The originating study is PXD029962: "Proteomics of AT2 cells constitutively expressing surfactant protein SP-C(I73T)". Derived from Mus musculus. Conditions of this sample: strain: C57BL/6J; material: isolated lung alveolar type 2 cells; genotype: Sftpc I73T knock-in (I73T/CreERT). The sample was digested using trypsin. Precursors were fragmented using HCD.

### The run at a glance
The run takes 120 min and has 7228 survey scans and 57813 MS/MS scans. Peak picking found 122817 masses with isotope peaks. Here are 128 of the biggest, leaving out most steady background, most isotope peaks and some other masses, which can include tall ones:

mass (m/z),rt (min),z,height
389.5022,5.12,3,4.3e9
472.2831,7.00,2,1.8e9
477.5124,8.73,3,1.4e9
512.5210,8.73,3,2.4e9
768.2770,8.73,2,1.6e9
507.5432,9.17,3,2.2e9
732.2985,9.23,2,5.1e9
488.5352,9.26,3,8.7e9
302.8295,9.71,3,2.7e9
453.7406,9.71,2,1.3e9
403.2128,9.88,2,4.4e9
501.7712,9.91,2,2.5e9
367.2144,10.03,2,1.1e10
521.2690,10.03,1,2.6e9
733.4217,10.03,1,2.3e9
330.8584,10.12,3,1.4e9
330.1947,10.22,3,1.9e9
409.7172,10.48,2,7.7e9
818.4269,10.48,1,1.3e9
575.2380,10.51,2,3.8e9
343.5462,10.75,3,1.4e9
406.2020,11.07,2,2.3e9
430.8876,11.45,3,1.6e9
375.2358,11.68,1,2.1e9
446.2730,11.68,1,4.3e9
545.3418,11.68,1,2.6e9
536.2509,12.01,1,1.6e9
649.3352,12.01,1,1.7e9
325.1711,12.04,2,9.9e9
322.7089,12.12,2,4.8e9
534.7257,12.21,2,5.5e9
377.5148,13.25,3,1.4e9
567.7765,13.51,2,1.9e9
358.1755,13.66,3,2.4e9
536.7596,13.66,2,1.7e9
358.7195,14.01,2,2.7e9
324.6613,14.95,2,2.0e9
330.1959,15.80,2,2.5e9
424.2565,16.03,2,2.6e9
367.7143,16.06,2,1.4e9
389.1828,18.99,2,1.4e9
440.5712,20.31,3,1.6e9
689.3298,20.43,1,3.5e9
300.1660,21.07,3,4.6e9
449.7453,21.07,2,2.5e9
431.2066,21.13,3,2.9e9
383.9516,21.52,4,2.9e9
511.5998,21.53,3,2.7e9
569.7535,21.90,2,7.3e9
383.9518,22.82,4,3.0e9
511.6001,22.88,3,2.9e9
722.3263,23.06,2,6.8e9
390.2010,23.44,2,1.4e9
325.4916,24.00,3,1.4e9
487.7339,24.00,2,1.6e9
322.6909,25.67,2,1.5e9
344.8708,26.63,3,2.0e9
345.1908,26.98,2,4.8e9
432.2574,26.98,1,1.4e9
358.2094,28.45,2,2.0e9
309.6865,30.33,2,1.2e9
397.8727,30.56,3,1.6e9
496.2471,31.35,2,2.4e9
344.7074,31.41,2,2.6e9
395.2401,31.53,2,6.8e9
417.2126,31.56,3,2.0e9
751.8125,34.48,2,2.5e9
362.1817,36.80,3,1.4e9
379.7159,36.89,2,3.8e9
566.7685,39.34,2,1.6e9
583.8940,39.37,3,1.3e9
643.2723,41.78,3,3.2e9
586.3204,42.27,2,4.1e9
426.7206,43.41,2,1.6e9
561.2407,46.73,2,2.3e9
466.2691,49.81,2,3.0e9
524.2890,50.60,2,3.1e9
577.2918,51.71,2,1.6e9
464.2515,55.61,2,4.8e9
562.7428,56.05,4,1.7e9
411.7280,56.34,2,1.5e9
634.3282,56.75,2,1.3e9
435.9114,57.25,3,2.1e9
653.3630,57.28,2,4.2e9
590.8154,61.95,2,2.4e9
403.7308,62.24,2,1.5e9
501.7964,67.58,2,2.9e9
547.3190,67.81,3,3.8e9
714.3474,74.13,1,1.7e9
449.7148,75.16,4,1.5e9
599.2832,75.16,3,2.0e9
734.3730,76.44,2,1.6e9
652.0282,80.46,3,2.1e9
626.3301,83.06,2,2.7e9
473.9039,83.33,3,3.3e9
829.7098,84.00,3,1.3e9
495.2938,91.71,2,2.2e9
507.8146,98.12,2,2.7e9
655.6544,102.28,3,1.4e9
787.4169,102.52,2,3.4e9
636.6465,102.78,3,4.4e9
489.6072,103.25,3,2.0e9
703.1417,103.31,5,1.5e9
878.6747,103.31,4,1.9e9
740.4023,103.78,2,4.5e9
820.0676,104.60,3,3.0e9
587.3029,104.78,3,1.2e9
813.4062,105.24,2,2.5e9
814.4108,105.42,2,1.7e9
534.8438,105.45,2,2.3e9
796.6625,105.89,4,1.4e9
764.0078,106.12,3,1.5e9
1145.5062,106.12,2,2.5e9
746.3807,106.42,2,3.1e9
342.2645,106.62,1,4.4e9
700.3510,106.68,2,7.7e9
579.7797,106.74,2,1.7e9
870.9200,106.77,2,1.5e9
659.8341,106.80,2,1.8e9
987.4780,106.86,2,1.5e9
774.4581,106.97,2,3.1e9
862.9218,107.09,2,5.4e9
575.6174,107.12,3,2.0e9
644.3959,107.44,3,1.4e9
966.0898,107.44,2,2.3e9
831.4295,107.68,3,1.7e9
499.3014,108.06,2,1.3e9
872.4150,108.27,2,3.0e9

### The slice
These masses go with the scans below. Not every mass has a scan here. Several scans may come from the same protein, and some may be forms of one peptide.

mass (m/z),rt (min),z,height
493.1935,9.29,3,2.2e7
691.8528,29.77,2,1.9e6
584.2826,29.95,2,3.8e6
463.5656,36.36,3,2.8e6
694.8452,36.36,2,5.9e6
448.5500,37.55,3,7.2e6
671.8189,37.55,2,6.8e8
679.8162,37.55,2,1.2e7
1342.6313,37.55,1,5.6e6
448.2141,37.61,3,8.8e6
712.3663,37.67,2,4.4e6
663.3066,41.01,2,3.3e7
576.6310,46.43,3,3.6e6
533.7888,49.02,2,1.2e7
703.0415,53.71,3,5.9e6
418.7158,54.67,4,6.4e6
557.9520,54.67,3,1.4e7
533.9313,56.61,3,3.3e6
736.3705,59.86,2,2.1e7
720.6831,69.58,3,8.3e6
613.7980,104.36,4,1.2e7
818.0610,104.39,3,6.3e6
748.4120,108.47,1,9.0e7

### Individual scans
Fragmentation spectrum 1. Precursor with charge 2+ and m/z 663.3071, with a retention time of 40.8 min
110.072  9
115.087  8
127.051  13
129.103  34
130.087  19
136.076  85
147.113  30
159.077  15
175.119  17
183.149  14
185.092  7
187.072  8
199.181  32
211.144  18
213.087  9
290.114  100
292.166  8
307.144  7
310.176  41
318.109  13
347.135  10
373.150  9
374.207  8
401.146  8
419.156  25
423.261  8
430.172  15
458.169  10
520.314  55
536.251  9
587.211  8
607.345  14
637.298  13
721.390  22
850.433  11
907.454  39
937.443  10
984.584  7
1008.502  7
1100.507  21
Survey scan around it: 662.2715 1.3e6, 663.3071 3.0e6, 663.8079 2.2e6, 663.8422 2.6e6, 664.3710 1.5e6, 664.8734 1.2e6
Peak labels:
y1 +K 147.113
y2 +Y 310.176
y3 +L 423.261
y4 +P 520.314
y5 +S 607.345
y6 +N 721.390
y7 +E 850.433
y8 +G 907.454
y9 +T 1008.502
b3 +N(-nh3)GY 318.109
b4 +T 419.156
y1-H2O 129.103
y1-NH3 130.087
y2-H2O 292.166
b4-H2O 401.146
b5-H2O 458.169
b6-H2O 587.211
a2 127.051
a3 290.114
int(TG) 159.077
int(PL-CO) 183.149
int(SP) 185.092
int(GE) 187.072
int(PL) 211.144
int(PLY) 374.207
Y immonium 136.076
Top candidate: N(-nh3)GYTGENSPLYK
Confidence in the match: leaning
Protein: Chitinase-like protein 4 (Chil4, Q91Z98), if the peptide is right

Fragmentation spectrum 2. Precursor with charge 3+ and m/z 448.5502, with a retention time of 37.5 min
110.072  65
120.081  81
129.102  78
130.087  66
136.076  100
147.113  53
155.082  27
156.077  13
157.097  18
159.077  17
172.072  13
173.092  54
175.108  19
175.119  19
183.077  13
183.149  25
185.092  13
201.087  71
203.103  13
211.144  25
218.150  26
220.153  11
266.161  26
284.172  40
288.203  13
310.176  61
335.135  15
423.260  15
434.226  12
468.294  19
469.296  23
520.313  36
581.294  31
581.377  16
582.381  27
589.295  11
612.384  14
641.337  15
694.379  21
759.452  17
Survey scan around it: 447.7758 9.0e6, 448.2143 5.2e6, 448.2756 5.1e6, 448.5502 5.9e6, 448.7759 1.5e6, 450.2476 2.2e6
Peak labels:
y1 +K 147.113
y2 +Y 310.176
y3 +L 423.260
y4 +P 520.313
b2 +NG 172.072
b3 +Y 335.135
y1-H2O 129.102
y1-NH3 130.087
Y immonium 136.076
Top candidate: NGYTGENSPLYK picked at isotope +1
Confidence in the match: confident
Protein: Chitinase-like protein 4 (Chil4, Q91Z98)

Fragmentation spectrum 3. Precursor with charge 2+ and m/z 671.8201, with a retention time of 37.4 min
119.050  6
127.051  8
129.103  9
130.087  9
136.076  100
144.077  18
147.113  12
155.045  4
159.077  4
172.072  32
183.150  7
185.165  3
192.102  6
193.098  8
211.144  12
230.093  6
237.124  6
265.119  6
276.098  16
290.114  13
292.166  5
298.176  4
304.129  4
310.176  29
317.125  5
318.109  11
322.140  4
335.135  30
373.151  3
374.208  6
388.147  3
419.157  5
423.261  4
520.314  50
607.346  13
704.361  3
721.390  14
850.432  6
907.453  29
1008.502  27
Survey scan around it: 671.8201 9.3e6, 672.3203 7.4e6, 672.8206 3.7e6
Peak labels:
y1 +K 147.113
y2 +Y 310.176
y3 +L 423.261
y4 +P 520.314
y5 +S 607.346
y6 +N 721.390
y7 +E 850.432
y8 +G 907.453
y9 +T 1008.502
b2 +NG 172.072
b3 +Y 335.135
y1-H2O 129.103
y1-NH3 130.087
y2-H2O 292.166
y6-NH3 704.361
b2-NH3 155.045
b3-H2O 317.125
b3-NH3 318.109
b4-NH3 419.157
a2 144.077
int(TG) 159.077
int(PL-CO) 183.150
int(PL) 211.144
int(YT-CO) 237.124
int(YT) 265.119
int(SPL) 298.176
int(GYT-H2O) 304.129
int(GYT) 322.140
int(PLY) 374.208
int(GENS) 388.147
Y immonium 136.076
Top candidate: NGYTGENSPLYK
Confidence in the match: confident
Protein: Chitinase-like protein 4 (Chil4, Q91Z98)

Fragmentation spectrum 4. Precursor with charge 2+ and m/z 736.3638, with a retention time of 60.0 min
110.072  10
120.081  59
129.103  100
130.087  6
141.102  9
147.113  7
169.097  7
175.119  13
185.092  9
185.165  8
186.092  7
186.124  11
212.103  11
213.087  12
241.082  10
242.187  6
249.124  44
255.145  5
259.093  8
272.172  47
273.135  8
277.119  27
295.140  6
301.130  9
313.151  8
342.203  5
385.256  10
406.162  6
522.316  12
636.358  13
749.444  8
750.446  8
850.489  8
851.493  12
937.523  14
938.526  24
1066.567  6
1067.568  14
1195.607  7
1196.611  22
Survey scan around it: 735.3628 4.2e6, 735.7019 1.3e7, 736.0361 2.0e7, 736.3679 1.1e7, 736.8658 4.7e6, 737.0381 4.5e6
Peak labels:
y1 +R 175.119
y2 +P 272.172
y3 +I 385.256
y4 +H 522.316
y5 +N 636.358
y6 +L 749.444
y7 +T 850.489
y8 +S 937.523
y9 +E 1066.567
y10 +E 1195.607
b2 +FE 277.119
b3 +E 406.162
y2-NH3 255.145
a2 249.124
int(EE-H2O) 241.082
int(EE) 259.093
H immonium 110.072
F immonium 120.081
Top candidate: FEEESTLNHIPR
Confidence in the match: confident
Protein: Chitinase-like protein 4 (Chil4, Q91Z98)

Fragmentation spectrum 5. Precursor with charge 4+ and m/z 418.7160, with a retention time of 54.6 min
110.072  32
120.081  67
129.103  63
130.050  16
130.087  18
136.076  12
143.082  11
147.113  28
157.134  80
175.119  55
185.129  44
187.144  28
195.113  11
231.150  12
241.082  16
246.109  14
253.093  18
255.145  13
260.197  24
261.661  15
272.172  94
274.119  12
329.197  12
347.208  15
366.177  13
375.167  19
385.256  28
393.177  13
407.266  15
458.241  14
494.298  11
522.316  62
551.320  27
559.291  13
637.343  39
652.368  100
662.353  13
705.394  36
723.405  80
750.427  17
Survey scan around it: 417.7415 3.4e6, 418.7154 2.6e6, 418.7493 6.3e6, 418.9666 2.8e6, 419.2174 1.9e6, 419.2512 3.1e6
Compared with scan 4, the neutral mass is about 200.12 Da heavier. Shared peaks include scan 4's y1, y2, y3 and y4.
Peak labels:
y1 +R 175.119
y2 +P 272.172
y3 +I 385.256
y4 +H 522.316
y4^2 261.661
y5 +N(deam) 637.343
y6 +L 750.427
b3 +KAF 347.208
y2-NH3 255.145
b3-H2O 329.197
b4-H2O 458.241
int(LN(deam)H) 366.177
H immonium 110.072
F immonium 120.081
Top candidate: KAFEEESTLN(deam)HIPR
Confidence in the match: confident
Protein: Chitinase-like protein 4 (Chil4, Q91Z98)

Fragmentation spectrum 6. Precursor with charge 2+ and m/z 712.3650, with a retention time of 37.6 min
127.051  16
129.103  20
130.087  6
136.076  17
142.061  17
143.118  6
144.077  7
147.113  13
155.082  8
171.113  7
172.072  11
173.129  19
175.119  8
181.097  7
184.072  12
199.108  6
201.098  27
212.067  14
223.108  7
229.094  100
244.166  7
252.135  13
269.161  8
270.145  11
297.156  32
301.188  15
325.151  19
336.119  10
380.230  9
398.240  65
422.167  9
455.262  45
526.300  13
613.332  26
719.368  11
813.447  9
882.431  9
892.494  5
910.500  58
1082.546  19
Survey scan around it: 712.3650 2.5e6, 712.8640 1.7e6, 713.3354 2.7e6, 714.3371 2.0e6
Peak labels:
y1 +K 147.113
y3 +PG 301.188
y4 +P 398.240
y5 +G 455.262
y6 +A 526.300
y7 +S 613.332
y9 +TV 813.447
y10 +P 910.500
y12 +GD 1082.546
b1 +(cam)-N 172.072
b2 +G 229.094
y1-H2O 129.103
y1-NH3 130.087
y4-H2O 380.230
y10-H2O 892.494
b2-NH3 212.067
b3-NH3 325.151
a1 144.077
a2 201.098
int(GI-CO) 143.118
int(GP) 155.082
int(GI) 171.113
int(PT-H2O) 181.097
int(PT) 199.108
int(GPP) 252.135
Top candidate: (cam)-NGIGDPTVSAGPPGK
Confidence in the match: leaning
Protein: Chitinase-like protein 4 (Chil4, Q91Z98), if the peptide is right

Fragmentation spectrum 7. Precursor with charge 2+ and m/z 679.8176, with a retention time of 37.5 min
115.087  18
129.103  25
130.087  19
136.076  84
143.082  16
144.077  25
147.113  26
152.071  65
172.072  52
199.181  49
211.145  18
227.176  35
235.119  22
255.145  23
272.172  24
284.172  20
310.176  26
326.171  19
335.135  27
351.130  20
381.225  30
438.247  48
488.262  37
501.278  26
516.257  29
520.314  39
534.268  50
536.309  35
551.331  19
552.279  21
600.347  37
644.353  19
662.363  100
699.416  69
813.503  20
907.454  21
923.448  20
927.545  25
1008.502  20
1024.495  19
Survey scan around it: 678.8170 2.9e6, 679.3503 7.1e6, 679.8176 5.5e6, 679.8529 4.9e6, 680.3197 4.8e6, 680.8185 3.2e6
Against scan 3, this peptide measures about 15.99 Da heavier. The peaks in common include that scan's b2, b3, y1 and y2. Shifted by that mass: that scan's y4 to 536.309, y8 to 923.448, y9 to 1024.495.
Peak labels:
y1 +K 147.113
y2 +Y 310.176
y4 +P(ox)L 536.309
y8 923.448
y9 +T 1024.495
b2 +NG 172.072
b3 +Y 335.135
y1-H2O 129.103
y1-NH3 130.087
a2 144.077
Y immonium 136.076
Top candidate: NGYTGENSP(ox)LYK
Confidence in the match: leaning
Protein: Chitinase-like protein 4 (Chil4, Q91Z98), if the peptide is right

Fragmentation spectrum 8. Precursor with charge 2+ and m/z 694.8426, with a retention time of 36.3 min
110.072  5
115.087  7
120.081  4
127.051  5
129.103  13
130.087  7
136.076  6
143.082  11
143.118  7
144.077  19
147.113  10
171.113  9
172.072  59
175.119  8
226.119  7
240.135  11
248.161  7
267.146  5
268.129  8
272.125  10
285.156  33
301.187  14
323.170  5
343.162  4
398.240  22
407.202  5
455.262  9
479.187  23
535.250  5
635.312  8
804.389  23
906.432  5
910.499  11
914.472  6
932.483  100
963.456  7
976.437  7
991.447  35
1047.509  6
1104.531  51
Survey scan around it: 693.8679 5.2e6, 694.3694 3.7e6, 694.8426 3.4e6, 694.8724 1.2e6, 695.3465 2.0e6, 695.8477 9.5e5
Peak labels:
y1 +K 147.113
y3 +PG 301.187
y4 +P 398.240
y5 +G 455.262
y10 910.499
y11 +D(na) 1047.509
y12 +G 1104.531
b2 +NG 172.072
b3 +I 285.156
b5 +GD(na) 479.187
b11 991.447
y1-H2O 129.103
y1-NH3 130.087
b3-H2O 267.146
b3-NH3 268.129
a2 144.077
a11 963.456
int(GI-CO) 143.118
int(GI) 171.113
int(AGP) 226.119
int(AGPP) 323.170
Top candidate: NGIGDPTVSAGPPGK + a sodium ion in place of a proton (+21.982 Da) (site open)
Confidence in the match: fairly confident
Protein: Chitinase-like protein 4 (Chil4, Q91Z98)

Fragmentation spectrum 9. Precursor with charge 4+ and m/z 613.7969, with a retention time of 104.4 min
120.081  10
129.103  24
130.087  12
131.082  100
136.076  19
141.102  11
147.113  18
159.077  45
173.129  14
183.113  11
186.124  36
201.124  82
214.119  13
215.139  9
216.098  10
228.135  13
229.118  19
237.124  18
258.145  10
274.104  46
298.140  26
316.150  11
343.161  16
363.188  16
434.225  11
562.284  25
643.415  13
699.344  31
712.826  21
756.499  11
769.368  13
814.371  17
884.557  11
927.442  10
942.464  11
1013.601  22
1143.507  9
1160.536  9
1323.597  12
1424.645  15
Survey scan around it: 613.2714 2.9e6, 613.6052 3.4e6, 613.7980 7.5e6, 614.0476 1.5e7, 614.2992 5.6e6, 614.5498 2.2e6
Peak labels:
y1 +K 147.113
y3 +SE 363.188
y4 +A 434.225
y6 +GA 562.284
y7 +H 699.344
y8 +D 814.371
y9 +K 942.464
y10 +W(diox) 1160.536
y11 +Y 1323.597
y12 +T 1424.645
y12^2 712.826
y13^2 +I 769.368
b2 +SA 159.077
b3 +D 274.104
y1-H2O 129.103
y1-NH3 130.087
y2-H2O 258.145
y10-NH3 1143.507
a2 131.082
int(SI-CO) 173.129
int(SI-H2O) 183.113
int(NV-CO) 186.124
int(SI) 201.124
int(NV) 214.119
int(IT) 215.139
int(LN) 228.135
int(DL) 229.118
int(DSI-H2O) 298.140
int(DSI) 316.150
int(DLN) 343.161
Y immonium 136.076
Top candidate: SADLNVDSIITYW(diox)KDHGAASEK
Confidence in the match: fairly confident
Protein: Chitinase-like protein 4 (Chil4, Q91Z98)

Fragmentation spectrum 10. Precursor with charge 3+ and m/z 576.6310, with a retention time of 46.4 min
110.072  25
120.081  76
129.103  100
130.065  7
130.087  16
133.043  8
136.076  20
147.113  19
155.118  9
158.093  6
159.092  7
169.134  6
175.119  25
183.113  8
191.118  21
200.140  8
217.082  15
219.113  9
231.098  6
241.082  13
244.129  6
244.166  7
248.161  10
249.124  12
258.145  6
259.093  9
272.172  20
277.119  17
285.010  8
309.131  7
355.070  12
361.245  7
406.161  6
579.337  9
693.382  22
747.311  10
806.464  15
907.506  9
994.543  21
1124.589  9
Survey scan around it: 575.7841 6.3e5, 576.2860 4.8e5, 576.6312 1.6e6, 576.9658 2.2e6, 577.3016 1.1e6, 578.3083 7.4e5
Compared with scan 5, the neutral mass is about 56.04 Da heavier. Recurring here: that scan's y1 and y2. Moved by the same mass: scan 5's y5 to 693.382, y6 to 806.464.
Peak labels:
y1 +R 175.119
y2 +P 272.172
y4 +H(cam)I 579.337
y5 +N 693.382
y6 +L 806.464
y7 +T 907.506
y8 +S 994.543
b2 +KA 200.140
y1-NH3 158.093
b2-NH3 183.113
int(FEE) 406.161
H immonium 110.072
F immonium 120.081
Top candidate: KAFEEESTLNH(cam)IPR
Confidence in the match: leaning
Protein: Chitinase-like protein 4 (Chil4, Q91Z98), if the peptide is right

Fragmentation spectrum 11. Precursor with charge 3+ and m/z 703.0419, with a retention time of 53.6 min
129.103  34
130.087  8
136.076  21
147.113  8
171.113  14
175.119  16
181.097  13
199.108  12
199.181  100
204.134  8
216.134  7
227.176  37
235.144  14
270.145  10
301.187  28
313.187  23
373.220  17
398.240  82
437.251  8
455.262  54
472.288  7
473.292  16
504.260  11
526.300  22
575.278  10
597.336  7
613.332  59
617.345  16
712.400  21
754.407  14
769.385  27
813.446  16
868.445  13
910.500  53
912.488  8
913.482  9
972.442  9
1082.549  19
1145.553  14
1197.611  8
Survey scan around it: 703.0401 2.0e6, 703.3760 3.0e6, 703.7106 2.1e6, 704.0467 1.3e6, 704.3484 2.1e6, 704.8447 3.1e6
Relative to scan 8, the neutral mass is about 718.43 Da heavier. Recurring here: that scan's y1, y3, y4, y5 and y10. Shifted by that mass: that scan's b5 to 1197.611 (b12 here).
Peak labels:
y1 +K 147.113
y2 +G 204.134
y3 +P 301.187
y4 +P 398.240
y5 +G 455.262
y6 +A 526.300
y7 +S 613.332
y8 +V 712.400
y9 +T 813.446
y10 +P 910.500
y12 +GD 1082.549
b2 +IL 227.176
b9 912.488
b12 +IGD 1197.611
y1-H2O 129.103
y1-NH3 130.087
y11-H2O^2 504.260
a2 199.181
int(GI) 171.113
int(PT-H2O) 181.097
int(PT) 199.108
int(SK) 216.134
int(PSK) 313.187
int(PSKNGI) 597.336
Top candidate: ILSDPSKNGIGDPTVSAGPPGK
Confidence in the match: confident
Protein: Chitinase-like protein 4 (Chil4, Q91Z98)

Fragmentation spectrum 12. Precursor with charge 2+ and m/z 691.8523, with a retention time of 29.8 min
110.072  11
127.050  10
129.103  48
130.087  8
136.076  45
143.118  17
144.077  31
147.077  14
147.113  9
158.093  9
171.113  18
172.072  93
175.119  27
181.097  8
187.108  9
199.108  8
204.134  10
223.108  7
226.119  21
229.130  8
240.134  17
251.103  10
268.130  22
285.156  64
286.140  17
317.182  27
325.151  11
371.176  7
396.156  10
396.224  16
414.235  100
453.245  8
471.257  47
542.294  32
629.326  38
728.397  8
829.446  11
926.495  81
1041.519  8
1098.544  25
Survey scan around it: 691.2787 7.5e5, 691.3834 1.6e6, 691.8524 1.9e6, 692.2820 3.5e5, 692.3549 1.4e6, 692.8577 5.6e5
Relative to scan 8, the neutral mass is about 5.98 Da lighter. The peaks in common include that scan's b2, b3 and y1. Shifted by that mass: that scan's y11 to 1041.519, y12 to 1098.544.
Peak labels:
y1 +K 147.113
y2 +G 204.134
y3 +P(ox) 317.182
y4 +P 414.235
y5 +G 471.257
y6 +A 542.294
y7 +S 629.326
y8 +V 728.397
y9 +T 829.446
y10 +P 926.495
y11 +D 1041.519
y12 +G 1098.544
b2 +NG 172.072
b3 +I 285.156
y1-H2O 129.103
y1-NH3 130.087
y2-NH3 187.108
y4-H2O 396.224
b3-NH3 268.130
b4-NH3 325.151
a2 144.077
int(GI-CO) 143.118
int(GI) 171.113
int(PT-H2O) 181.097
int(PT) 199.108
int(AGP) 226.119
int(IGD) 286.140
Top candidate: NGIGDPTVSAGPP(ox)GK
Confidence in the match: fairly confident
Protein: Chitinase-like protein 4 (Chil4, Q91Z98)

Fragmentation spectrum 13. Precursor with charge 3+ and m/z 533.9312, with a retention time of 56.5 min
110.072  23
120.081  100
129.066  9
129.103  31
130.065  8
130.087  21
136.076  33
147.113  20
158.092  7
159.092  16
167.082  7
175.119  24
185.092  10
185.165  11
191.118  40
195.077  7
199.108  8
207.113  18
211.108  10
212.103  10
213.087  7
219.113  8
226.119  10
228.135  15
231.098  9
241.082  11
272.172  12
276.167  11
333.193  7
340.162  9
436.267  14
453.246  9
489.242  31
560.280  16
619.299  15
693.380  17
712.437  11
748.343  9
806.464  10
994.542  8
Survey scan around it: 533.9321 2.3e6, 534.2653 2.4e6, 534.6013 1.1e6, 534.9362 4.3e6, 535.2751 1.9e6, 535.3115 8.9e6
Peak labels:
y1 +R 175.119
y2 +P 272.172
y5 +NH(cam)I 693.380
y6 +L 806.464
y8 +ST 994.542
b2 +AF 219.113
y1-NH3 158.092
a2 191.118
H immonium 110.072
F immonium 120.081
Top candidate: AFEEESTLNH(cam)IPR
Confidence in the match: leaning
Protein: Chitinase-like protein 4 (Chil4, Q91Z98), if the peptide is right

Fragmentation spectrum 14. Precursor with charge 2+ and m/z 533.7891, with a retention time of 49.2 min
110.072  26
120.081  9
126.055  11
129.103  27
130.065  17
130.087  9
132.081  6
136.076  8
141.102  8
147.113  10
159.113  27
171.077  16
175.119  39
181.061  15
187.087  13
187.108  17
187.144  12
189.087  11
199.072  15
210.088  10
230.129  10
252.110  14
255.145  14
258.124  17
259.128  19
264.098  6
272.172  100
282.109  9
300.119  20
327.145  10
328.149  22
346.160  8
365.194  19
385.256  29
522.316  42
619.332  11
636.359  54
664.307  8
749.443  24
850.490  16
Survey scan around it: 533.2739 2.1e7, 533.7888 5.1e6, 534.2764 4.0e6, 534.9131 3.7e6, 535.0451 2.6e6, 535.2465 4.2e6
Compared with scan 4, this peptide measures about 405.15 Da lighter. The peaks in common include that scan's y1, y2, y3, y4, y5, y6 and y7.
Peak labels:
y1 +R 175.119
y2 +P 272.172
y3 +I 385.256
y4 +H 522.316
y5 +N 636.359
y6 +L 749.443
y7 +T 850.490
y2-NH3 255.145
y5-NH3 619.332
b2-H2O 199.072
b3-H2O 300.119
b6-H2O 664.307
a2 189.087
int(NH) 252.110
int(LNH) 365.194
H immonium 110.072
Top candidate: ESTLNHIPR
Confidence in the match: confident
Protein: Chitinase-like protein 4 (Chil4, Q91Z98)

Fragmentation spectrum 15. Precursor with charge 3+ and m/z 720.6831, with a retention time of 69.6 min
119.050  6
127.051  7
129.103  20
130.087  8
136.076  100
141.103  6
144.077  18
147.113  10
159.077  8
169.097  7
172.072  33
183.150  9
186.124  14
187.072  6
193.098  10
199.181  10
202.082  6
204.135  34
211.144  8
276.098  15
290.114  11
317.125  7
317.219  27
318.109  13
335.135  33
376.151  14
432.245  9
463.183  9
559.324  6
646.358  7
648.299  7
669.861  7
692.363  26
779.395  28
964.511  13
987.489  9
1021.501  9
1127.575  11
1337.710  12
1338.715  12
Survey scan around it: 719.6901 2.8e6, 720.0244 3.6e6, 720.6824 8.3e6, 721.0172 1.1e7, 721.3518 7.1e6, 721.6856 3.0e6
Compared with scan 3, this peptide measures about 817.40 Da heavier. Shared peaks include that scan's b2, b3 and y1. Shifted by that mass: that scan's y2 to 1127.575 (y9 here), y4 to 1337.710 (y11 here).
Peak labels:
y1 +K 147.113
y2 +G 204.135
y3 +I 317.219
y4 +D 432.245
y6 +PY 692.363
y7 +S 779.395
y8 +K(cam) 964.511
y9 +Y 1127.575
y11 +PL 1337.710
b2 +NG 172.072
b3 +Y 335.135
y1-H2O 129.103
y1-NH3 130.087
y2-H2O 186.124
b3-H2O 317.125
b3-NH3 318.109
a2 144.077
int(TG) 159.077
int(PL-CO) 183.150
int(GE) 187.072
int(NS) 202.082
int(PL) 211.144
int(PYD) 376.151
int(SPYD) 463.183
int(PLYK(cam)) 559.324
int(PLYK(cam)S) 646.358
Y immonium 136.076
y11 iso1 1338.715
Top candidate: NGYTGENSPLYK(cam)SPYDIGK
Confidence in the match: fairly confident
Protein: Chitinase-like protein 4 (Chil4, Q91Z98)

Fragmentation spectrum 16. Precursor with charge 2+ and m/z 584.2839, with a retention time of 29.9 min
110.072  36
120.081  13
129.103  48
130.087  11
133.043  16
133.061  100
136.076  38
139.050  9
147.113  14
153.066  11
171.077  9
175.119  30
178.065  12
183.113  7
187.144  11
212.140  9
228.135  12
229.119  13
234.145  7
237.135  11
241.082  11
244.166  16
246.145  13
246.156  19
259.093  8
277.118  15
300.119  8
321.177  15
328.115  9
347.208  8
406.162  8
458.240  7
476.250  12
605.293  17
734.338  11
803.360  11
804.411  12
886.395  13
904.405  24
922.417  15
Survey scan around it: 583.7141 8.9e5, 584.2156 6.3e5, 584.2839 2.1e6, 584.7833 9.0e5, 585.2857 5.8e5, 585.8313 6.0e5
Compared with scan 5, the neutral mass is about 504.28 Da lighter. The peaks in common include that scan's b3. Moved by the same mass: scan 5's y5 to 133.061 (y1 here), y6 to 246.145 (y2 here).
Peak labels:
y1 +N 133.061
y2 +L 246.145
b3 +KAF 347.208
b4 +E 476.250
b5 +E 605.293
b6 +E 734.338
b8 +ST 922.417
y2-H2O 228.135
y2-NH3 229.119
b2-NH3 183.113
b4-H2O 458.240
b7-H2O 803.360
b8-H2O 904.405
int(FEE) 406.162
F immonium 120.081
Top candidate: KAFEEESTLN
Confidence in the match: confident
Protein: Chitinase-like protein 4 (Chil4, Q91Z98)

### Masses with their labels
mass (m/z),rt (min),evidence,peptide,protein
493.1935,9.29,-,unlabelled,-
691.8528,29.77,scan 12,NGIGDPTVSAGPP(ox)GK,Chil4
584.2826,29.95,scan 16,KAFEEESTLN,Chil4
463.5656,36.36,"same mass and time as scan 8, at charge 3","NGIGDPTVSAGPPGK and a sodium ion in place of a proton (+21.982 Da), position not fixed by the fragments",Chil4
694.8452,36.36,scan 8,"NGIGDPTVSAGPPGK, carrying a sodium ion in place of a proton (+21.982 Da) at an undetermined site",Chil4
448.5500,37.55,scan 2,NGYTGENSPLYK picked at isotope +1,Chil4
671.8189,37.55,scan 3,NGYTGENSPLYK,Chil4
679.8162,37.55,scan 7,NGYTGENSP(ox)LYK (uncertain),"Chil4, if the peptide is right"
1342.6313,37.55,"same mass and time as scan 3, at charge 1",NGYTGENSPLYK,Chil4
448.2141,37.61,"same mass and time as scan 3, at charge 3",NGYTGENSPLYK,Chil4
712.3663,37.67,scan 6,(cam)-NGIGDPTVSAGPPGK (uncertain),"Chil4, if the peptide is right"
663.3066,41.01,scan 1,N(-nh3)GYTGENSPLYK (uncertain),"Chil4, if the peptide is right"
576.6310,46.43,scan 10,KAFEEESTLNH(cam)IPR (uncertain),"Chil4, if the peptide is right"
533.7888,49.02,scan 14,ESTLNHIPR,Chil4
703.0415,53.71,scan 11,ILSDPSKNGIGDPTVSAGPPGK,Chil4
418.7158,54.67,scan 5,KAFEEESTLN(deam)HIPR,Chil4
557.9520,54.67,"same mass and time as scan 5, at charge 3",KAFEEESTLN(deam)HIPR,Chil4
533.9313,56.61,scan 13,AFEEESTLNH(cam)IPR (uncertain),"Chil4, if the peptide is right"
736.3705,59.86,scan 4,FEEESTLNHIPR,Chil4
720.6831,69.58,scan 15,NGYTGENSPLYK(cam)SPYDIGK,Chil4
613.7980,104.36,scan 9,SADLNVDSIITYW(diox)KDHGAASEK,Chil4
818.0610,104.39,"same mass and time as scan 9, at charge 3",SADLNVDSIITYW(diox)KDHGAASEK,Chil4
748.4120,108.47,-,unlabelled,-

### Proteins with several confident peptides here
- Scans 2, 3, 4, 5, 8, 9, 11, 12, 14, 15 and 16: 9 peptides of Chitinase-like protein 4 (Chil4, Q91Z98). These scans cover residues 164-177, 219-259 and 272-293 of its 402 residues. Scans 1, 6, 7, 10 and 13 may belong here too.